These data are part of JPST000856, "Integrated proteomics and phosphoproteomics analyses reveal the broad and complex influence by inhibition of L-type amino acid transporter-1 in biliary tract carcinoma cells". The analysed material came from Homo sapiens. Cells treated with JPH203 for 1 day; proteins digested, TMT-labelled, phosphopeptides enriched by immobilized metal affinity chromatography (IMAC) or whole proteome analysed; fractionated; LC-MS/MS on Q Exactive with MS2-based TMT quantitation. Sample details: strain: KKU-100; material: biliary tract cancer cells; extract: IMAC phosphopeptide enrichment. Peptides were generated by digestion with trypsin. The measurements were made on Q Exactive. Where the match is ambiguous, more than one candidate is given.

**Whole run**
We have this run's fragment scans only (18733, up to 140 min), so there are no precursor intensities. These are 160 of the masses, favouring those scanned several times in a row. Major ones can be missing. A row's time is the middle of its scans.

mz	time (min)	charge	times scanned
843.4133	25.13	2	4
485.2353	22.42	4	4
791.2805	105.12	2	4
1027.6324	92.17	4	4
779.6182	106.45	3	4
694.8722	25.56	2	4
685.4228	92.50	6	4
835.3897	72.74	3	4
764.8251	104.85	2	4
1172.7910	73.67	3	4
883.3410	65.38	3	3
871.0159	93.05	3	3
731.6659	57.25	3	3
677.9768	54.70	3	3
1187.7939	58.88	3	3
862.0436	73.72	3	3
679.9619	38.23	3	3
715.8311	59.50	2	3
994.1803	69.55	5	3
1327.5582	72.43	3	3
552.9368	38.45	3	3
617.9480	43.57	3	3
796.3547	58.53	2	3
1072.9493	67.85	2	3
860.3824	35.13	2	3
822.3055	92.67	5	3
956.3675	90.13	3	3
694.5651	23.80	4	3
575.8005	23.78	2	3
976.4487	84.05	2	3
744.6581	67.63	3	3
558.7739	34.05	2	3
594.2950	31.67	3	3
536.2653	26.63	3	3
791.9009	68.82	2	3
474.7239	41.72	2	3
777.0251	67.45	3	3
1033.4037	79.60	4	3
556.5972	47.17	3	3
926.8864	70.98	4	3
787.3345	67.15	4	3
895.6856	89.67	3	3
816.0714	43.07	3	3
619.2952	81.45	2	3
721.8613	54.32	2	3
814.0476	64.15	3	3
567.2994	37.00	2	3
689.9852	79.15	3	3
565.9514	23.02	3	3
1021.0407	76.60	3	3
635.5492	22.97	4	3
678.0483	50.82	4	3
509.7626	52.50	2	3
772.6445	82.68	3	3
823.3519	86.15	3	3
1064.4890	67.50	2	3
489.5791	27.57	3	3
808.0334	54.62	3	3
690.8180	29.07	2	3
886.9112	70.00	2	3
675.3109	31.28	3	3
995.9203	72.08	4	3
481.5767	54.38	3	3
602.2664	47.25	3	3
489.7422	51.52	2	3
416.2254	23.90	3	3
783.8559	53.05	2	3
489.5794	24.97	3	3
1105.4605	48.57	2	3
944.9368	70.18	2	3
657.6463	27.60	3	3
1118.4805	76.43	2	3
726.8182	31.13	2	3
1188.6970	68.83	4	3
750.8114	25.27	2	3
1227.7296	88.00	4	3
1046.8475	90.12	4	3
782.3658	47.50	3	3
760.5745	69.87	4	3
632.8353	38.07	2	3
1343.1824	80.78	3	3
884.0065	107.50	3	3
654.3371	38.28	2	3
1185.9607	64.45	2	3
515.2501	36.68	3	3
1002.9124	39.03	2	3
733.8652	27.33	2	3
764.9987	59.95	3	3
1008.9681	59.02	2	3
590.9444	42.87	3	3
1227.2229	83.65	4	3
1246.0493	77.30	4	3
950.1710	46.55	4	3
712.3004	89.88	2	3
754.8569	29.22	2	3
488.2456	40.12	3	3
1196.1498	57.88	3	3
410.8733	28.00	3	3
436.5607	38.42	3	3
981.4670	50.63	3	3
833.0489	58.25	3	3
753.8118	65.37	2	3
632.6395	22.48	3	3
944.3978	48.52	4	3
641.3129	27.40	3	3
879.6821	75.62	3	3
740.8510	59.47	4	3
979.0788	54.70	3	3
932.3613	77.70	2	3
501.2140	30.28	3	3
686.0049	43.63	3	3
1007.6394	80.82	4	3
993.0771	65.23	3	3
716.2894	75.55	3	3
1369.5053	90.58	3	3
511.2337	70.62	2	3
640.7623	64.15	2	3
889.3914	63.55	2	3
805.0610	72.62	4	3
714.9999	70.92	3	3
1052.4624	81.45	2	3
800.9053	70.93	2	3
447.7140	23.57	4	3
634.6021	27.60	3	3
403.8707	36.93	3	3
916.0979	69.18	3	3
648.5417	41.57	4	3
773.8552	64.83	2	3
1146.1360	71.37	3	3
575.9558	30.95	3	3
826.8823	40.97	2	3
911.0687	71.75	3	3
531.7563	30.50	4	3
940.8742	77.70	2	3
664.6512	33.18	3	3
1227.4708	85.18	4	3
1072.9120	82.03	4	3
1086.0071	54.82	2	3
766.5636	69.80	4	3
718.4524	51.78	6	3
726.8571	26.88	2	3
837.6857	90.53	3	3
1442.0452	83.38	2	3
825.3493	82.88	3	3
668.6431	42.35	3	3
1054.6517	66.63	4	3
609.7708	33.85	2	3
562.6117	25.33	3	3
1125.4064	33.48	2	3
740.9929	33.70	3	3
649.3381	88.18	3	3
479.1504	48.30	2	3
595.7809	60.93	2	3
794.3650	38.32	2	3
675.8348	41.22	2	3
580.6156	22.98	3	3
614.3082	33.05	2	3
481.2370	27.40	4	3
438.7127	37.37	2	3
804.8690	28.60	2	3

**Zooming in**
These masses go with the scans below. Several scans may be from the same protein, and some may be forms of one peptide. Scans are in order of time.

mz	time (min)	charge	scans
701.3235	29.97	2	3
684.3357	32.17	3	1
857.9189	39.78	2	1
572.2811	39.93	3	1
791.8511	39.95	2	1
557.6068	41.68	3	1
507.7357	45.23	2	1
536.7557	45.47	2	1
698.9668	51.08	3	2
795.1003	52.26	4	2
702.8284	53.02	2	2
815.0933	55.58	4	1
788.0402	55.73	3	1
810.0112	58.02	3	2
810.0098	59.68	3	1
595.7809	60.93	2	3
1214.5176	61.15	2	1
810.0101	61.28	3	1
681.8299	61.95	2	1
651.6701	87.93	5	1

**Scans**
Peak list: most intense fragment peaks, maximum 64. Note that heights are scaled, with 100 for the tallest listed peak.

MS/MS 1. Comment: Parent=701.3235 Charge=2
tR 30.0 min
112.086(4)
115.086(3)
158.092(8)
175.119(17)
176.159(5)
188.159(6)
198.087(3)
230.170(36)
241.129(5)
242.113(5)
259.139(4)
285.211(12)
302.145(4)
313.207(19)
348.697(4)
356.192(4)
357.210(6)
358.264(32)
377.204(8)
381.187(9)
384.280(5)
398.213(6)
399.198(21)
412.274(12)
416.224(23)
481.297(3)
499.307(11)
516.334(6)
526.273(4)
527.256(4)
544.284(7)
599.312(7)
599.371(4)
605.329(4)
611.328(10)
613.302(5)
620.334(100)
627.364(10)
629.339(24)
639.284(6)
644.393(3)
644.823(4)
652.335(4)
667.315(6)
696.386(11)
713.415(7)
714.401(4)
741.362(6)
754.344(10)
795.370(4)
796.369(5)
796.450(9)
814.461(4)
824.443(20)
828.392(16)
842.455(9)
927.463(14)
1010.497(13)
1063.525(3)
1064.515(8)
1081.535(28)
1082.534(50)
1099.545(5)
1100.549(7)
Explained peaks: 112.086 -> imm(R-NH3), 158.092 -> y(1)-NH3, 175.119 -> y(1), 230.170 -> cleaved tag, 242.113 -> internal PGS, 302.145 -> y(3)-NH3, 377.204 -> b(1), 398.213 -> y(4)-H2O, 399.198 -> y(4)-NH3, 412.274 -> b(2)-CH4SO, 416.224 -> y(4), 499.307 -> b(3)-CH4SO, 526.273 -> y(5)-H2O, 527.256 -> y(5)-NH3, 544.284 -> y(5), 613.302 -> y(6)-H3PO4, 627.364 -> b(4)-CH4SO, 652.335 -> prec-H3PO4(2+), 741.362 -> y(7)-H3PO4, 828.392 -> y(8)-H3PO4, 927.463 -> y(9)-H3PO4
ID: [+229.1629]-M[+15.9949]VSQS[+79.9663]QPGSR [0.95]
Protein: CLIP-associating protein 2 (CLASP2, O75122)

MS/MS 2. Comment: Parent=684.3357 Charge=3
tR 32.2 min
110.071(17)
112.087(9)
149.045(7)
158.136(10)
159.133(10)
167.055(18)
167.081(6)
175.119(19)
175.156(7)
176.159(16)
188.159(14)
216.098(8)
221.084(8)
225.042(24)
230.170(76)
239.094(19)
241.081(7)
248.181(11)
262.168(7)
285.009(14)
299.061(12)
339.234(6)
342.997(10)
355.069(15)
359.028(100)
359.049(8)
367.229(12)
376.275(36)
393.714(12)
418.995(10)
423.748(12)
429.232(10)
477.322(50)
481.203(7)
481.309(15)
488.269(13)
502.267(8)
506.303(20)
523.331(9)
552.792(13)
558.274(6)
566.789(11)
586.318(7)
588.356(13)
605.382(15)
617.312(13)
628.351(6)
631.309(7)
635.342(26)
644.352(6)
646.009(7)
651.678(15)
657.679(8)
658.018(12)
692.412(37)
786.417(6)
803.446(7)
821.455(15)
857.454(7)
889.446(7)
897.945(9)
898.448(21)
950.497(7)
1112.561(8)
Explained peaks: 110.071 -> imm(H), 112.087 -> imm(R-NH3), 230.170 -> cleaved tag, 262.168 -> b(2)(2+), 339.234 -> a(1), 367.229 -> b(1), 376.275 -> y(1), 477.322 -> y(2), 502.267 -> b(8)-H3PO4(2+), 506.303 -> b(2)-NH3, 523.331 -> b(2), 566.789 -> b(9)-H3PO4(2+), 588.356 -> y(3)-NH3, 605.382 -> y(3), 631.309 -> b(10)-H3PO4(2+), 651.678 -> prec-H3PO4(3+), 692.412 -> y(4), 803.446 -> b(6)-H3PO4, 821.455 -> y(5), 950.497 -> y(6)
ID: [+229.1629]-HRPGS[+79.9663]GAEEESQTK[+229.1629] [0.99]
Protein: Guided entry of tail-anchored proteins factor CAMLG (CAMLG, P49069)

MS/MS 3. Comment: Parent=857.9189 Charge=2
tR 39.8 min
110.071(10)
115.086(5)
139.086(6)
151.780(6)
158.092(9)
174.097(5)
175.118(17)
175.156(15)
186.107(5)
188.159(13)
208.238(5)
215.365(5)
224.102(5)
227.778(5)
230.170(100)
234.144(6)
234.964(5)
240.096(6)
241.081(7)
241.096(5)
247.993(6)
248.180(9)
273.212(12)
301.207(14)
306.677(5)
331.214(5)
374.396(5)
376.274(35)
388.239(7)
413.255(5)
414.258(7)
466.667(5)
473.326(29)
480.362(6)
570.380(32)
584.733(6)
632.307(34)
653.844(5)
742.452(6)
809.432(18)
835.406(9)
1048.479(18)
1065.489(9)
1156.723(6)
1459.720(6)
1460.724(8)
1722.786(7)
Explained peaks: 230.170 -> cleaved tag, 273.212 -> a(1), 301.207 -> b(1), 376.274 -> y(1), 388.239 -> b(2), 473.326 -> y(2), 570.380 -> y(3), 632.307 -> b(4)
ID: [+229.1629]-ASEDTTSGS[+79.9663]PPK[+229.1629] [0.50]; alternatively [+229.1629]-ASEDT[+79.9663]TSGSPPK[+229.1629] [0.20]; alternatively [+229.1629]-ASEDTT[+79.9663]SGSPPK[+229.1629] [0.15]; alternatively [+229.1629]-ASEDTTS[+79.9663]GSPPK[+229.1629] [0.10]
Protein: Apoptosis inhibitor 5 (API5, Q9BZZ5)

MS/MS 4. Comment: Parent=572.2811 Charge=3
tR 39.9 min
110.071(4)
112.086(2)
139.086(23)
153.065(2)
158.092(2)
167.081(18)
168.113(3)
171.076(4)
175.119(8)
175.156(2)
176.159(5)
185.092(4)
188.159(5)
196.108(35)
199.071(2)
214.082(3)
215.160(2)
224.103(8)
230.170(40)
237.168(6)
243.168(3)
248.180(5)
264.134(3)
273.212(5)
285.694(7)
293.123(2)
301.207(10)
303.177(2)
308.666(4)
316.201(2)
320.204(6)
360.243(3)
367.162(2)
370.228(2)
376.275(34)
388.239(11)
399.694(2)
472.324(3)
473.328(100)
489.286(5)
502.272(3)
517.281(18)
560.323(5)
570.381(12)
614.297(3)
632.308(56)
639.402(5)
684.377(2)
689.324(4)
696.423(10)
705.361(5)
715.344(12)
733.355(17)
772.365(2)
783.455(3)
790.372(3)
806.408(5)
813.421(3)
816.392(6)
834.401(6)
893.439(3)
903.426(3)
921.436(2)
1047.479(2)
Explained peaks: 230.170 -> cleaved tag, 237.168 -> y(2)(2+), 273.212 -> a(1), 285.694 -> y(3)(2+), 301.207 -> b(1), 320.204 -> y(4)-H3PO4(2+), 360.243 -> a(2), 370.228 -> b(2)-H2O, 376.275 -> y(1), 388.239 -> b(2), 473.328 -> y(2), 489.286 -> a(3), 517.281 -> b(3), 570.381 -> y(3), 614.297 -> b(4)-H2O, 632.308 -> b(4), 639.402 -> y(4)-H3PO4, 696.423 -> y(5)-H3PO4, 705.361 -> a(5), 715.344 -> b(5)-H2O, 733.355 -> b(5), 783.455 -> y(6)-H3PO4, 806.408 -> a(6), 816.392 -> b(6)-H2O, 834.401 -> b(6), 893.439 -> a(7), 903.426 -> b(7)-H2O, 921.436 -> b(7), 1047.479 -> b(9)-H3PO4
ID: [+229.1629]-ASEDTTSGS[+79.9663]PPK[+229.1629] [0.99]
Protein: Apoptosis inhibitor 5 (API5, Q9BZZ5)

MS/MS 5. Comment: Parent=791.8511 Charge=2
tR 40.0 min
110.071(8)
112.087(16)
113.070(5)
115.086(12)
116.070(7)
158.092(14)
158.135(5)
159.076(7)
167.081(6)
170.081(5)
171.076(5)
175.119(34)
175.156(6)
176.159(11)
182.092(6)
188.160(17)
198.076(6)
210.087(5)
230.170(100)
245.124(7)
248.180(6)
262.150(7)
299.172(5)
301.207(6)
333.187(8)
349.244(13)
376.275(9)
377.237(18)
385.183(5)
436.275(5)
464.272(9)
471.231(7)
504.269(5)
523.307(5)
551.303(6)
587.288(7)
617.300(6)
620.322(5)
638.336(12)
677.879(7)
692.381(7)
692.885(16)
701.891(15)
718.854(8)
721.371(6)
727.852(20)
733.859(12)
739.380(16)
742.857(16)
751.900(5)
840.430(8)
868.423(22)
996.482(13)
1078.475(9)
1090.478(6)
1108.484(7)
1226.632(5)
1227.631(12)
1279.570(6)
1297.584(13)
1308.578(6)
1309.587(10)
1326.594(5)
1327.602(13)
Explained peaks: 112.087 -> imm(R-NH3), 158.092 -> y(1)-NH3, 175.119 -> y(1), 230.170 -> cleaved tag, 245.124 -> y(2)-NH3, 262.150 -> y(2), 333.187 -> y(3), 349.244 -> a(1), 377.237 -> b(1), 436.275 -> a(2), 464.272 -> b(2), 523.307 -> a(3), 551.303 -> b(3), 617.300 -> y(6)-H3PO4, 620.322 -> b(4)-H2O, 638.336 -> b(4), 721.371 -> b(5)-H2O, 739.380 -> b(5), 742.857 -> prec-H3PO4(2+), 840.430 -> a(6), 868.423 -> b(6), 996.482 -> b(7), 1108.484 -> y(11)-H3PO4
ID: [+229.1629]-FSSSTEQSS[+79.9663]ASR [0.75]; alternatively [+229.1629]-FSSSTEQS[+79.9663]SASR [0.25]
Protein: Segment polarity protein dishevelled homolog DVL-3 (DVL3, Q92997) (or a close relative)

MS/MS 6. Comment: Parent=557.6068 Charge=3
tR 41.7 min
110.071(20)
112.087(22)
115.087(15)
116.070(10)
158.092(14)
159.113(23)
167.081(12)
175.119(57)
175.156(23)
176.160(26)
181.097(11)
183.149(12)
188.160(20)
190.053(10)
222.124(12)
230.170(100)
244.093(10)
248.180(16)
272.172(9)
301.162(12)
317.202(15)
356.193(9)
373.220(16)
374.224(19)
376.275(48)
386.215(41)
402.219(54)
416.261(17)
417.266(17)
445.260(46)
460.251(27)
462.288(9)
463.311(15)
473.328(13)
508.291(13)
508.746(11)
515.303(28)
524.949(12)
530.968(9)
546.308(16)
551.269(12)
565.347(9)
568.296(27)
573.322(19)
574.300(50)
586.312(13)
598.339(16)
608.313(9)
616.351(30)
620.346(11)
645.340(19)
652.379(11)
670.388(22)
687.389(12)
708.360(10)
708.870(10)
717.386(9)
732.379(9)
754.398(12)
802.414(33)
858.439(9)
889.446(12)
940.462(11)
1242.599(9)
Explained peaks: 112.087 -> imm(R-NH3), 158.092 -> y(1)-NH3, 175.119 -> y(1), 230.170 -> cleaved tag, 301.162 -> y(3)-H3PO4, 374.224 -> a(2), 386.215 -> y(7)-H3PO4(2+), 402.219 -> b(2), 515.303 -> b(3), 524.949 -> prec-H3PO4(3+), 586.312 -> y(11)-H3PO4(2+), 598.339 -> b(4)-H2O, 616.351 -> b(4), 687.389 -> b(5), 802.414 -> b(6), 889.446 -> b(7)
ID: [+229.1629]-GDLTADSVQRGS[+79.9663]R [0.98]
Protein: Guided entry of tail-anchored proteins factor CAMLG (CAMLG, P49069)

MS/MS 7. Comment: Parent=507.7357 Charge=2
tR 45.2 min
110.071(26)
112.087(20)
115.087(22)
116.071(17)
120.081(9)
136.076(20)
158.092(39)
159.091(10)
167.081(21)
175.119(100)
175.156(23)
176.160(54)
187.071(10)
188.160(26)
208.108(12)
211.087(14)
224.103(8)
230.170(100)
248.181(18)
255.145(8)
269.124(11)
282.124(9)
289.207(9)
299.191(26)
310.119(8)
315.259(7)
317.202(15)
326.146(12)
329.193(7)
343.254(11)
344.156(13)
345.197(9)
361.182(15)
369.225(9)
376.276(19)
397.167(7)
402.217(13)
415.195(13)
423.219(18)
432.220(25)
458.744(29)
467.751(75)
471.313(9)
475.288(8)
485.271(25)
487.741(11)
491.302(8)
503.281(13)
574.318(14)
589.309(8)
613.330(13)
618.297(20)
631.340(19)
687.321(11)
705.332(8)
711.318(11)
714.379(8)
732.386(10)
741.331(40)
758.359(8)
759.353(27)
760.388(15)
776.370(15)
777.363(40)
Explained peaks: no ion series assigned
ID: not identified

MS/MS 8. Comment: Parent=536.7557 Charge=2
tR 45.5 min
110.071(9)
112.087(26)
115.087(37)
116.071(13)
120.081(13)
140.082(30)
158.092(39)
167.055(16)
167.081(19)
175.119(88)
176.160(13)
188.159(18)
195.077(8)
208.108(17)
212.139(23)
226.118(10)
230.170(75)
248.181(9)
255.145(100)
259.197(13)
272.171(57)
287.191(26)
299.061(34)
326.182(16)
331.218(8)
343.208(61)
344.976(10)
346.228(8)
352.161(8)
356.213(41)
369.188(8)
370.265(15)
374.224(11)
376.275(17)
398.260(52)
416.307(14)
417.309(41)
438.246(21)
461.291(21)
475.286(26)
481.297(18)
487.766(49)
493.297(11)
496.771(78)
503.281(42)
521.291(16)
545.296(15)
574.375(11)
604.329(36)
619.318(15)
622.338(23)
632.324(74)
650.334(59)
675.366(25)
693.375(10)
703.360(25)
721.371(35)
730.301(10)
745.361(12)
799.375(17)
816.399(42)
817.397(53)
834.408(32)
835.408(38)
Explained peaks: 112.087 -> imm(R-NH3), 120.081 -> imm(F), 158.092 -> y(1)-NH3, 175.119 -> y(1), 230.170 -> cleaved tag, 255.145 -> y(2)-NH3, 259.197 -> a(1), 272.171 -> y(2), 287.191 -> b(1), 326.182 -> y(3)-NH3, 343.208 -> y(3), 356.213 -> b(2)-H3PO4, 487.766 -> prec-H3PO4(2+), 503.281 -> b(3)-H3PO4, 619.318 -> y(5), 632.324 -> b(4)-H3PO4, 703.360 -> b(5)-H3PO4, 730.301 -> b(4)
ID: [+229.1629]-GS[+79.9663]FEAPR [0.99]
Protein: LIM domain-containing protein ajuba (AJUBA, Q96IF1)

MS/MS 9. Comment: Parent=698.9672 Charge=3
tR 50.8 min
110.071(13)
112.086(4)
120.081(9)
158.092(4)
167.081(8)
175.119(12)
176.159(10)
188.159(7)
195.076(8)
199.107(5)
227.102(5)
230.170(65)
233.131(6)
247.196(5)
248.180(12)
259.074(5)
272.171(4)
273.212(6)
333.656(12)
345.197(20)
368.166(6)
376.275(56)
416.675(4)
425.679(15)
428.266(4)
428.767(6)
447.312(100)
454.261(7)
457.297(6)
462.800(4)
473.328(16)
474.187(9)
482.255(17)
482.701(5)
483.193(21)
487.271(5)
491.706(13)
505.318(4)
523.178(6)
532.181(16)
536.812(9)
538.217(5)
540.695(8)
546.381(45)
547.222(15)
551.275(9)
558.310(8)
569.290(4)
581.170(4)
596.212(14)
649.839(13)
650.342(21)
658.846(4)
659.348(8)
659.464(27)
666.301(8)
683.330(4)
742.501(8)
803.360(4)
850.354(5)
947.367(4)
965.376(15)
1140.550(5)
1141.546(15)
Explained peaks: 110.071 -> imm(H), 230.170 -> cleaved tag, 333.656 -> b(4)-H3PO4(2+), 345.197 -> b(1), 376.275 -> y(1), 447.312 -> y(2), 454.261 -> a(2), 482.255 -> b(2), 532.181 -> b(7)-H3PO4(2+), 546.381 -> y(3), 551.275 -> b(3)-H3PO4, 581.170 -> b(7)(2+), 596.212 -> b(8)-H3PO4(2+), 659.464 -> y(4), 666.301 -> y(9)(2+), 742.501 -> y(5)-CH4SO
ID: [+229.1629]-DHS[+79.9663]DS[+79.9663]DDQM[+15.9949]LVAK[+229.1629] [0.99]
Protein: G patch domain-containing protein 2 (GPATCH2, Q9NW75)

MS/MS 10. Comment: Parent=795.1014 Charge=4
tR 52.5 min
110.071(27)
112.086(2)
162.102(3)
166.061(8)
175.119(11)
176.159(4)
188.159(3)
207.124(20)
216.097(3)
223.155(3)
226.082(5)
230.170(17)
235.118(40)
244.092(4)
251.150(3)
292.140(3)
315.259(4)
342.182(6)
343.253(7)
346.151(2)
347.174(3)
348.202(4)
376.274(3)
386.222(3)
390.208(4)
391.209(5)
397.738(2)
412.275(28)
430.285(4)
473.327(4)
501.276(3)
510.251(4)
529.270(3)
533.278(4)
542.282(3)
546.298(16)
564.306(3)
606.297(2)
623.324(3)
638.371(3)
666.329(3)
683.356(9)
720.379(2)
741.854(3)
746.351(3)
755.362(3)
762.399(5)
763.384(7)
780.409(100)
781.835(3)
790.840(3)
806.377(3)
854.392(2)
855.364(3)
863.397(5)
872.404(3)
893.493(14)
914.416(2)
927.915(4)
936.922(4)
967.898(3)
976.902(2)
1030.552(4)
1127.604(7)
Explained peaks: 110.071 -> imm(H), 112.086 -> imm(R-NH3), 175.119 -> y(1), 207.124 -> internal PH-CO, 216.097 -> internal SQ, 223.155 -> internal HL-CO, 226.082 -> internal NE-H2O, 230.170 -> cleaved tag, 235.118 -> internal PH, 244.092 -> internal NE, 251.150 -> internal HL, 292.140 -> internal PHG, 315.259 -> a(1), 342.182 -> y(6)(2+), 343.253 -> b(1), 348.202 -> internal PHL, 390.208 -> y(3), 391.209 -> internal PHGV, 397.738 -> b(5)-H3PO4(2+), 412.275 -> b(2)-H3PO4, 510.251 -> b(2), 529.270 -> y(5)-NH3, 542.282 -> b(8)-H3PO4(2+), 546.298 -> y(5), 564.306 -> y(10)(2+), 606.297 -> internal PHGVSQ, 638.371 -> b(4)-H3PO4, 666.329 -> y(6)-NH3, 683.356 -> y(6), 741.854 -> y(13)-NH3(2+), 762.399 -> y(7)-H2O, 763.384 -> y(7)-NH3, 780.409 -> y(7), 790.840 -> prec-NH3(4+), 855.364 -> b(13)-H3PO4(2+), 893.493 -> y(8), 976.902 -> b(15)-H3PO4(2+), 1030.552 -> y(9), 1127.604 -> y(10)
ID: [+229.1629]-LS[+79.9663]PERSSDSES[+79.9663]NENEPHLPHGVSQR [0.45]; alternatively [+229.1629]-LS[+79.9663]PERSSDS[+79.9663]ESNENEPHLPHGVSQR [0.40]; alternatively [+229.1629]-LS[+79.9663]PERSS[+79.9663]DSESNENEPHLPHGVSQR [0.05]; alternatively [+229.1629]-LS[+79.9663]PERS[+79.9663]SDSESNENEPHLPHGVSQR [0.05]
Protein: Zinc phosphodiesterase ELAC protein 2 (ELAC2, Q9BQ52)

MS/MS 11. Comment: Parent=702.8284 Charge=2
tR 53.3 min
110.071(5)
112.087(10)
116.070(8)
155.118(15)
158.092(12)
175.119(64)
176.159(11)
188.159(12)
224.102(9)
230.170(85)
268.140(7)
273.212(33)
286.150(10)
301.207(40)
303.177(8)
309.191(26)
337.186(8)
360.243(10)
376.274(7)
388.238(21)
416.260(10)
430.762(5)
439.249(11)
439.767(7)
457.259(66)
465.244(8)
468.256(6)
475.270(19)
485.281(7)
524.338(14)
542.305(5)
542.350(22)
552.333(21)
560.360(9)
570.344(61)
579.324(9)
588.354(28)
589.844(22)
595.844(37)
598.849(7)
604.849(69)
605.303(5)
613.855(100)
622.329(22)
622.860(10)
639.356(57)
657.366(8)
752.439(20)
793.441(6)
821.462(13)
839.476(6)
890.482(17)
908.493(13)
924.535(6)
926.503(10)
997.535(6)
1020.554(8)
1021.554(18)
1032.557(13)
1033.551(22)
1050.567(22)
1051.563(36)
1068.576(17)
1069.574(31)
Explained peaks: 112.087 -> imm(R-NH3), 158.092 -> y(1)-NH3, 175.119 -> y(1), 230.170 -> cleaved tag, 273.212 -> a(1), 286.150 -> y(2)-NH3, 301.207 -> b(1), 303.177 -> y(2), 360.243 -> a(2), 388.238 -> b(2), 416.260 -> y(3), 457.259 -> b(3)-H3PO4, 485.281 -> y(4)-H3PO4, 542.305 -> y(5)-H3PO4, 570.344 -> b(4)-H3PO4, 639.356 -> y(6)-H3PO4, 752.439 -> y(7)-H3PO4
ID: [+229.1629]-ASS[+79.9663]LPGS[+79.9663]LQR [0.95]
Protein: CLIP-associating protein 2 (CLASP2, O75122)

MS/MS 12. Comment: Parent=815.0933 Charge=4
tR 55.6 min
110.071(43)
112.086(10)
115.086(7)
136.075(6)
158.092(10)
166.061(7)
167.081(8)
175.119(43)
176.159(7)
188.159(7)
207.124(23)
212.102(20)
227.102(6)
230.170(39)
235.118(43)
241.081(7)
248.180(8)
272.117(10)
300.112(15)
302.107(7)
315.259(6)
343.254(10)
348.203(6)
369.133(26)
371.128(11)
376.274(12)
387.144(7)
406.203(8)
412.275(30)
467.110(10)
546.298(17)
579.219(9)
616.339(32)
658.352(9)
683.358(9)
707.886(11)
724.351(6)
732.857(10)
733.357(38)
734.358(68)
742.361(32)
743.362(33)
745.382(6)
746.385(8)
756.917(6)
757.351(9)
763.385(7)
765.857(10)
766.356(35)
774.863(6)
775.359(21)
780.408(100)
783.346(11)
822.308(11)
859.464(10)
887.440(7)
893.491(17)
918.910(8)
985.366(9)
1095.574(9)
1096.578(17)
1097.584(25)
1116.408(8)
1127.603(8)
Explained peaks: 110.071 -> imm(H), 112.086 -> imm(R-NH3), 158.092 -> y(1)-NH3, 175.119 -> y(1), 230.170 -> cleaved tag, 315.259 -> a(1), 343.254 -> b(1), 348.203 -> internal PHL, 412.275 -> b(2)-H3PO4, 546.298 -> y(5), 683.358 -> y(6), 763.385 -> y(7)-NH3, 780.408 -> y(7), 893.491 -> y(8), 1127.603 -> y(10)
ID: [+229.1629]-LS[+79.9663]PERS[+79.9663]S[+79.9663]DSESNENEPHLPHGVSQR [0.15]; alternatively [+229.1629]-LS[+79.9663]PERS[+79.9663]SDS[+79.9663]ESNENEPHLPHGVSQR [0.15]; alternatively [+229.1629]-LS[+79.9663]PERSS[+79.9663]DS[+79.9663]ESNENEPHLPHGVSQR [0.15]; alternatively [+229.1629]-LS[+79.9663]PERSS[+79.9663]DSES[+79.9663]NENEPHLPHGVSQR [0.15]
Protein: Zinc phosphodiesterase ELAC protein 2 (ELAC2, Q9BQ52), if the peptide is right

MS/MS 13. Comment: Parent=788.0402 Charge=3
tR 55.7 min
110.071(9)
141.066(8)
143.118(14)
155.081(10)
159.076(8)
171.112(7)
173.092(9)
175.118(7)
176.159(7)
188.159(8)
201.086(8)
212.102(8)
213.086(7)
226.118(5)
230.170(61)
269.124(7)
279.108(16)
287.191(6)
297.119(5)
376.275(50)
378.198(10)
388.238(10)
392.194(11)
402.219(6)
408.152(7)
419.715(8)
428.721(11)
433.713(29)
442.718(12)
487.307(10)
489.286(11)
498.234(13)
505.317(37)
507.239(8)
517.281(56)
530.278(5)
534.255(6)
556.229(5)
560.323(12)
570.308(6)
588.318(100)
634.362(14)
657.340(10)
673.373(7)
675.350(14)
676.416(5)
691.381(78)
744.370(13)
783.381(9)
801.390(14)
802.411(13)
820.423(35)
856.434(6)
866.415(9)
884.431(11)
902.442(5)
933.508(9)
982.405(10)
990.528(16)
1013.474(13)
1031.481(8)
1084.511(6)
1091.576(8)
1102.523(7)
Explained peaks: 141.066 -> internal AS-H2O, 143.118 -> internal GL-CO, 155.081 -> internal AT-H2O, 159.076 -> internal AS, 171.112 -> internal GL, 173.092 -> internal AT, 201.086 -> internal EA, 230.170 -> cleaved tag, 287.191 -> b(1), 376.275 -> y(1), 388.238 -> b(2), 487.307 -> y(2)-H2O, 489.286 -> a(3), 505.317 -> y(2), 517.281 -> b(3), 560.323 -> a(4), 570.308 -> b(4)-H2O, 588.318 -> b(4), 634.362 -> y(3), 657.340 -> b(5)-H2O, 673.373 -> y(4)-H2O, 675.350 -> b(5), 691.381 -> y(4), 744.370 -> b(6)-H3PO4, 801.390 -> b(7)-H3PO4, 802.411 -> y(5)-H2O, 820.423 -> y(5), 902.442 -> b(8)-H3PO4, 933.508 -> y(6), 982.405 -> b(8)-H2O, 990.528 -> y(7), 1031.481 -> b(9)-H3PO4, 1091.576 -> y(8), 1102.523 -> b(10)-H3PO4
ID: [+229.1629]-GTEASS[+79.9663]GTEAATGLEGEEK[+229.1629] [0.95]
Protein: pre-rRNA 2'-O-ribose RNA methyltransferase FTSJ3 (FTSJ3, Q8IY81)

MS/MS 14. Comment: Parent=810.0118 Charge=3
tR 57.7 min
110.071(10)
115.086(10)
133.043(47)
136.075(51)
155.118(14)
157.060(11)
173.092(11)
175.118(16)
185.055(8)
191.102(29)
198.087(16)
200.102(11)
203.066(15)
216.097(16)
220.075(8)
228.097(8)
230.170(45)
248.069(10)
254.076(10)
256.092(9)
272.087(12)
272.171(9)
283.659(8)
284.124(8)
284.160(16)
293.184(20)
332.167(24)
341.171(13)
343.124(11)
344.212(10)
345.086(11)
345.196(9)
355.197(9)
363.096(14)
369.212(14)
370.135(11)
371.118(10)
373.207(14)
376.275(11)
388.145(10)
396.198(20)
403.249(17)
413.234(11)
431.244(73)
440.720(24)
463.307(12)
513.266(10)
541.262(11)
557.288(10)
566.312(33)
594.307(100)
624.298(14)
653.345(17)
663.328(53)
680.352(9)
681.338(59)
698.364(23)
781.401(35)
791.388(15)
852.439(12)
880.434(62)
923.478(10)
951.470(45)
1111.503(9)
Explained peaks: 133.043 -> imm(C(cam)), 136.075 -> imm(Y), 173.092 -> y(2)-H2O, 185.055 -> internal SD-H2O, 191.102 -> y(2), 198.087 -> internal SQ-H2O, 200.102 -> internal QA, 203.066 -> internal SD, 216.097 -> internal SQ, 220.075 -> internal C[+57.0215]S-CO, 230.170 -> cleaved tag, 248.069 -> internal C[+57.0215]S, 344.212 -> b(2), 345.086 -> internal C[+57.0215]SD-H2O, 363.096 -> internal C[+57.0215]SD, 373.207 -> y(4)-H3PO4, 388.145 -> internal QGSD, 403.249 -> a(3), 413.234 -> b(3)-H2O, 431.244 -> b(3), 566.312 -> a(4), 594.307 -> b(4), 653.345 -> a(5), 663.328 -> b(5)-H2O, 681.338 -> b(5), 791.388 -> b(6)-H2O, 852.439 -> a(7), 880.434 -> b(7), 923.478 -> a(8), 951.470 -> b(8), 1111.503 -> b(9)
ID: [+229.1629]-GGSYSQAAC[+57.0215]SDSAQGSDVS[+79.9663]LTA [0.50]; alternatively [+229.1629]-GGSYSQAAC[+57.0215]SDSAQGS[+79.9663]DVSLTA [0.15]; alternatively [+229.1629]-GGSYSQAAC[+57.0215]SDS[+79.9663]AQGSDVSLTA [0.15]; alternatively [+229.1629]-GGSYSQAAC[+57.0215]S[+79.9663]DSAQGSDVSLTA [0.10]
Protein: HLA class I histocompatibility antigen, B alpha chain (HLA-B, P01889)

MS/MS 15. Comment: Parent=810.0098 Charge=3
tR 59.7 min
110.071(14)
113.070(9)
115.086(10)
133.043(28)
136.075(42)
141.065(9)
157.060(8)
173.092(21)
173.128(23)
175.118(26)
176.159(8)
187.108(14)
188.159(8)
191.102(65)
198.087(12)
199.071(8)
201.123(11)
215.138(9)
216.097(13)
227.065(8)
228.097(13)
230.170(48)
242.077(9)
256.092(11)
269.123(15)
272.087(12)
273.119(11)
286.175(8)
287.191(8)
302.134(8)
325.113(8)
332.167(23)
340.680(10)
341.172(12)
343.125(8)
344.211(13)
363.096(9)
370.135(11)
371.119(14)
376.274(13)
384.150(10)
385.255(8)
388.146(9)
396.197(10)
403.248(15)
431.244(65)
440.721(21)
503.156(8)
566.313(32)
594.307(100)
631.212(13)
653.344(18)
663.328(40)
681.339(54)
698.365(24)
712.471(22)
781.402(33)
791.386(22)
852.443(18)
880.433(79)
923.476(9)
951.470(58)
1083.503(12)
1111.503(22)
Explained peaks: 133.043 -> imm(C(cam)), 136.075 -> imm(Y), 173.092 -> y(2)-H2O, 173.128 -> internal SL-CO, 187.108 -> internal VS, 191.102 -> y(2), 198.087 -> internal SQ-H2O, 201.123 -> internal SL, 215.138 -> internal LT, 216.097 -> internal SQ, 230.170 -> cleaved tag, 286.175 -> y(3)-H2O, 287.191 -> b(1), 302.134 -> internal DVS, 344.211 -> b(2), 363.096 -> internal C[+57.0215]SD, 403.248 -> a(3), 431.244 -> b(3), 566.313 -> a(4), 594.307 -> b(4), 653.344 -> a(5), 663.328 -> b(5)-H2O, 681.339 -> b(5), 791.386 -> b(6)-H2O, 852.443 -> a(7), 880.433 -> b(7), 923.476 -> a(8), 951.470 -> b(8), 1083.503 -> a(9), 1111.503 -> b(9)
ID: [+229.1629]-GGSYSQAAC[+57.0215]SDSAQGS[+79.9663]DVSLTA [0.25]; alternatively [+229.1629]-GGSYSQAAC[+57.0215]SDS[+79.9663]AQGSDVSLTA [0.25]; alternatively [+229.1629]-GGSYSQAAC[+57.0215]SDSAQGSDVS[+79.9663]LTA [0.25]; alternatively [+229.1629]-GGSYSQAAC[+57.0215]S[+79.9663]DSAQGSDVSLTA [0.10]
Protein: HLA class I histocompatibility antigen, B alpha chain (HLA-B, P01889)

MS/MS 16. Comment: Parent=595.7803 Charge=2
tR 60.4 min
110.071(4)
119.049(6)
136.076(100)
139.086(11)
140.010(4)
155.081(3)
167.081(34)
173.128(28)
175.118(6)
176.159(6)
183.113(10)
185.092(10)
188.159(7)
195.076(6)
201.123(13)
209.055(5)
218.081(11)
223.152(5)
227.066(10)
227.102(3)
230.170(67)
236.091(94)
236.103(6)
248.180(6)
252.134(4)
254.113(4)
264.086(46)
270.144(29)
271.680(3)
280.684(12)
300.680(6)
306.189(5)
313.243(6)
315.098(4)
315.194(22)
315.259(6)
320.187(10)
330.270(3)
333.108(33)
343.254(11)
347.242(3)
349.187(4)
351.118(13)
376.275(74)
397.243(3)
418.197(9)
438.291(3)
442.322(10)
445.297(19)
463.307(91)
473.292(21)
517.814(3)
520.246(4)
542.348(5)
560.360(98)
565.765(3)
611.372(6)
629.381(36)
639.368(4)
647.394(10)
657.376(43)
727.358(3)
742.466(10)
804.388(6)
Explained peaks: no ion series assigned
ID: not identified

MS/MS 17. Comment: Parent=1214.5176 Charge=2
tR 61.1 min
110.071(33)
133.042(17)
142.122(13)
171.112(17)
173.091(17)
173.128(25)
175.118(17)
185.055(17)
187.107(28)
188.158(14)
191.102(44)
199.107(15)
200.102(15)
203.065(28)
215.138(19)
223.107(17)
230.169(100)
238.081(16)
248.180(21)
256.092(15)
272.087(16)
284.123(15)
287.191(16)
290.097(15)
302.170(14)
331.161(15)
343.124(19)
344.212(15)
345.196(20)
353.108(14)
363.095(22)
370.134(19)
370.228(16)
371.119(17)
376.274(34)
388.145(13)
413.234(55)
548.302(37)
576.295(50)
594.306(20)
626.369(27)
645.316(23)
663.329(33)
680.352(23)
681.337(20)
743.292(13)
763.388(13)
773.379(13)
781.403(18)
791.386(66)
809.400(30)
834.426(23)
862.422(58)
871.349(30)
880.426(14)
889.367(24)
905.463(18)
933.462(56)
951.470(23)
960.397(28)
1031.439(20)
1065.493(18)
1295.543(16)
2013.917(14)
Explained peaks: 133.042 -> imm(C(cam)), 173.091 -> y(2)-H2O, 191.102 -> y(2), 230.169 -> cleaved tag, 272.087 -> internal SDS-H2O, 287.191 -> b(1), 290.097 -> internal SDS, 302.170 -> internal SLT, 344.212 -> b(2), 363.095 -> internal C[+57.0215]SD, 388.145 -> internal QGSD, 413.234 -> b(3)-H3PO4, 576.295 -> b(4)-H3PO4, 663.329 -> b(5)-H3PO4, 743.292 -> b(5)-H2O, 791.386 -> b(6)-H3PO4, 862.422 -> b(7)-H3PO4, 871.349 -> b(6)-H2O, 889.367 -> b(6), 933.462 -> b(8)-H3PO4, 960.397 -> b(7), 1031.439 -> b(8), 1295.543 -> b(11)-H3PO4
ID: [+229.1629]-GGS[+79.9663]YSQAAC[+57.0215]SDSAQGSDVSLTA [0.90]
Protein: HLA class I histocompatibility antigen, B alpha chain (HLA-B, P01889)

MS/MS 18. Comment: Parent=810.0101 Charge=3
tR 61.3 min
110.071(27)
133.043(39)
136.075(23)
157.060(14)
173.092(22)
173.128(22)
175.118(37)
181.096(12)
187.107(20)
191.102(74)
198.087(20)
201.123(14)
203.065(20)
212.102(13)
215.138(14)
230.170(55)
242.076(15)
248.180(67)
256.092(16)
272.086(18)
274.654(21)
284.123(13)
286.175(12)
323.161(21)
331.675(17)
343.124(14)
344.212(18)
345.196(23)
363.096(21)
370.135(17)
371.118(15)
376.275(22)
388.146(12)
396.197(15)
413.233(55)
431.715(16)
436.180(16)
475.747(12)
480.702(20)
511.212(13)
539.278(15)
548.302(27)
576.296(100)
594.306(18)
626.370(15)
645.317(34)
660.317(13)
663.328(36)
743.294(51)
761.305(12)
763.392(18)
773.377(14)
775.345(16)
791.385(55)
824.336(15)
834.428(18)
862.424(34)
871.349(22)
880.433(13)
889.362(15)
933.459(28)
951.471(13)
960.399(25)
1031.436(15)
Same neutral mass as scan 17, in a different charge state and at about the same time. Shared peaks include scan 17's b(2), b(6), b(7), b(8) and y(2).
Explained peaks: 133.043 -> imm(C(cam)), 136.075 -> imm(Y), 173.092 -> y(2)-H2O, 191.102 -> y(2), 230.170 -> cleaved tag, 286.175 -> y(3)-H2O, 344.212 -> b(2), 363.096 -> internal C[+57.0215]SD, 388.146 -> internal QGSD, 413.233 -> b(3)-H3PO4, 511.212 -> b(3), 576.296 -> b(4)-H3PO4, 663.328 -> b(5)-H3PO4, 743.294 -> b(5)-H2O, 761.305 -> b(5), 791.385 -> b(6)-H3PO4, 862.424 -> b(7)-H3PO4, 871.349 -> b(6)-H2O, 889.362 -> b(6), 933.459 -> b(8)-H3PO4, 960.399 -> b(7), 1031.436 -> b(8)
ID: [+229.1629]-GGS[+79.9663]YSQAAC[+57.0215]SDSAQGSDVSLTA [0.90]
Protein: HLA class I histocompatibility antigen, B alpha chain (HLA-B, P01889)

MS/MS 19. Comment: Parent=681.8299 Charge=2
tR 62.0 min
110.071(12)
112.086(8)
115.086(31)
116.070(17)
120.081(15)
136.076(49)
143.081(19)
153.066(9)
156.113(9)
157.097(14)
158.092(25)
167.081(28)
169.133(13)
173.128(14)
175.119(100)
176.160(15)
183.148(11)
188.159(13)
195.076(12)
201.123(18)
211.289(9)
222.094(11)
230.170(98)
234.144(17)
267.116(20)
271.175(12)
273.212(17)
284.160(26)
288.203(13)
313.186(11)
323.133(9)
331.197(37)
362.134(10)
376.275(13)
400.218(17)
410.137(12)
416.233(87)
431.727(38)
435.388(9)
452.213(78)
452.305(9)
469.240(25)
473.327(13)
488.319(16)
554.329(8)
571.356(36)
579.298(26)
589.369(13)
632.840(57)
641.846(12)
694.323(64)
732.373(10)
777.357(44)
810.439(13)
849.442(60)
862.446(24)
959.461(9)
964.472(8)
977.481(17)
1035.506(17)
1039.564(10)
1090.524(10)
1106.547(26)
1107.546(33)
Explained peaks: 112.086 -> imm(R-NH3), 136.076 -> imm(Y), 158.092 -> y(1)-NH3, 173.128 -> internal LS-CO, 175.119 -> y(1), 201.123 -> internal LS, 230.170 -> cleaved tag, 271.175 -> y(2)-NH3, 273.212 -> a(1), 288.203 -> y(2), 416.233 -> b(2), 488.319 -> y(4), 571.356 -> y(5)-H3PO4, 579.298 -> b(3), 632.840 -> prec-H3PO4(2+), 694.323 -> b(4), 777.357 -> b(5)-H3PO4, 849.442 -> y(7)-H3PO4, 964.472 -> y(8)-H3PO4, 977.481 -> b(7)-H3PO4
ID: [+229.1629]-ADYDT[+79.9663]LSLR [0.90]; alternatively [+229.1629]-ADYDTLS[+79.9663]LR [0.10]
Protein: Plakophilin-3 (PKP3, Q9Y446)

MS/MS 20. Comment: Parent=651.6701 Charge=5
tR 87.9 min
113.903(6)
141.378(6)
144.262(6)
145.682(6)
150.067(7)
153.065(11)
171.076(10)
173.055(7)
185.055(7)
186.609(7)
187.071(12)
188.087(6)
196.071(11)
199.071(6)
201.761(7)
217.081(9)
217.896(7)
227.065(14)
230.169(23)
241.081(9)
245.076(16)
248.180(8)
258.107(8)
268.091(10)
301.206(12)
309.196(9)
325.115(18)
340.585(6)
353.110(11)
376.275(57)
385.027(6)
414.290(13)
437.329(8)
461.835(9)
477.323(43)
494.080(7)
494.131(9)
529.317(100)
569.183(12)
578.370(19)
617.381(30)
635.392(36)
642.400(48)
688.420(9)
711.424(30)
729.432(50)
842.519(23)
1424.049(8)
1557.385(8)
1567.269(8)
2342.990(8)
Explained peaks: 173.055 -> internal GD, 187.071 -> internal GE, 217.081 -> internal ED-CO, 227.065 -> internal ED-H2O, 230.169 -> cleaved tag, 245.076 -> internal ED, 301.206 -> b(1), 309.196 -> y(4)-H2O(2+), 376.275 -> y(1), 414.290 -> b(2), 477.323 -> y(2), 529.317 -> b(3), 578.370 -> y(3), 617.381 -> y(4)-H2O, 635.392 -> y(4), 642.400 -> b(4), 688.420 -> y(5)-H2O, 711.424 -> b(5)-H2O, 729.432 -> b(5), 842.519 -> b(6)
ID: [+229.1629]-ALDISLS[+79.9663]S[+79.9663]GEEDEGDEEDS[+79.9663]TAGTTK[+229.1629] [0.35]; alternatively [+229.1629]-ALDISLS[+79.9663]S[+79.9663]GEEDEGDEEDST[+79.9663]AGTTK[+229.1629] [0.15]; alternatively [+229.1629]-ALDISLS[+79.9663]SGEEDEGDEEDS[+79.9663]T[+79.9663]AGTTK[+229.1629] [0.15]; alternatively [+229.1629]-ALDISLSS[+79.9663]GEEDEGDEEDS[+79.9663]T[+79.9663]AGTTK[+229.1629] [0.15]
Protein: pre-rRNA 2'-O-ribose RNA methyltransferase FTSJ3 (FTSJ3, Q8IY81)

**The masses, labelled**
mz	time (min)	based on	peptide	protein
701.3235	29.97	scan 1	[+229.1629]-M[+15.9949]VSQS[+79.9663]QPGSR	CLASP2
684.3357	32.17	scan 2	[+229.1629]-HRPGS[+79.9663]GAEEESQTK[+229.1629]	CAMLG
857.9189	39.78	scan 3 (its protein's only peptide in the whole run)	[+229.1629]-ASEDTTSGS[+79.9663]PPK[+229.1629] (site uncertain)	API5 (rests on one peptide)
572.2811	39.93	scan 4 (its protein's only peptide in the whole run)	[+229.1629]-ASEDTTSGS[+79.9663]PPK[+229.1629]	API5 (rests on one peptide)
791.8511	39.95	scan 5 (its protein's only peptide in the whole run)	[+229.1629]-FSSSTEQSS[+79.9663]ASR (site uncertain)	DVL3 (or a close relative) (rests on one peptide)
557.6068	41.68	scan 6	[+229.1629]-GDLTADSVQRGS[+79.9663]R	CAMLG
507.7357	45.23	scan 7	no label	-
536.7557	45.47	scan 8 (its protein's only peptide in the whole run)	[+229.1629]-GS[+79.9663]FEAPR	AJUBA (rests on one peptide)
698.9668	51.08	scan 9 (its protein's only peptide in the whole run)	[+229.1629]-DHS[+79.9663]DS[+79.9663]DDQM[+15.9949]LVAK[+229.1629]	GPATCH2 (rests on one peptide)
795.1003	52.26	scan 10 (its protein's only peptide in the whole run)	[+229.1629]-LS[+79.9663]PERSSDSES[+79.9663]NENEPHLPHGVSQR (site uncertain)	ELAC2 (rests on one peptide)
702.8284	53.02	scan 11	[+229.1629]-ASS[+79.9663]LPGS[+79.9663]LQR	CLASP2
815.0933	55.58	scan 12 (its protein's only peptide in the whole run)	[+229.1629]-LS[+79.9663]PERS[+79.9663]S[+79.9663]DSESNENEPHLPHGVSQR (only a guess)	ELAC2, if the peptide is right (rests on one peptide)
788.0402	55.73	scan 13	[+229.1629]-GTEASS[+79.9663]GTEAATGLEGEEK[+229.1629]	FTSJ3
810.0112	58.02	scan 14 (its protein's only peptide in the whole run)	[+229.1629]-GGSYSQAAC[+57.0215]SDSAQGSDVS[+79.9663]LTA (site uncertain)	HLA-B (rests on one peptide)
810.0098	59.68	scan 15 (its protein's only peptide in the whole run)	[+229.1629]-GGSYSQAAC[+57.0215]SDSAQGS[+79.9663]DVSLTA (site uncertain)	HLA-B (rests on one peptide)
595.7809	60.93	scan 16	no label	-
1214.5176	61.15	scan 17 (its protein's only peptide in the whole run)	[+229.1629]-GGS[+79.9663]YSQAAC[+57.0215]SDSAQGSDVSLTA	HLA-B (rests on one peptide)
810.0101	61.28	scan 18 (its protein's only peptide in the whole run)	[+229.1629]-GGS[+79.9663]YSQAAC[+57.0215]SDSAQGSDVSLTA	HLA-B (rests on one peptide)
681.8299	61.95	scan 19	[+229.1629]-ADYDT[+79.9663]LSLR (site uncertain)	PKP3
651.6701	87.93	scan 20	[+229.1629]-ALDISLS[+79.9663]S[+79.9663]GEEDEGDEEDS[+79.9663]TAGTTK[+229.1629] (site uncertain)	FTSJ3

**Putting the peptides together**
- Scans 1 and 11: 2 peptides of CLIP-associating protein 2 (CLASP2, O75122). These scans cover residues 358-367 and 451-460 of its 1294 residues.
- Scans 2 and 6: 2 peptides of Guided entry of tail-anchored proteins factor CAMLG (CAMLG, P49069). These scans cover residues 51-64 and 137-149 of its 296 residues.
- Scans 13 and 20: 2 peptides of pre-rRNA 2'-O-ribose RNA methyltransferase FTSJ3 (FTSJ3, Q8IY81). These scans cover residues 329-353 and 594-612 of its 847 residues.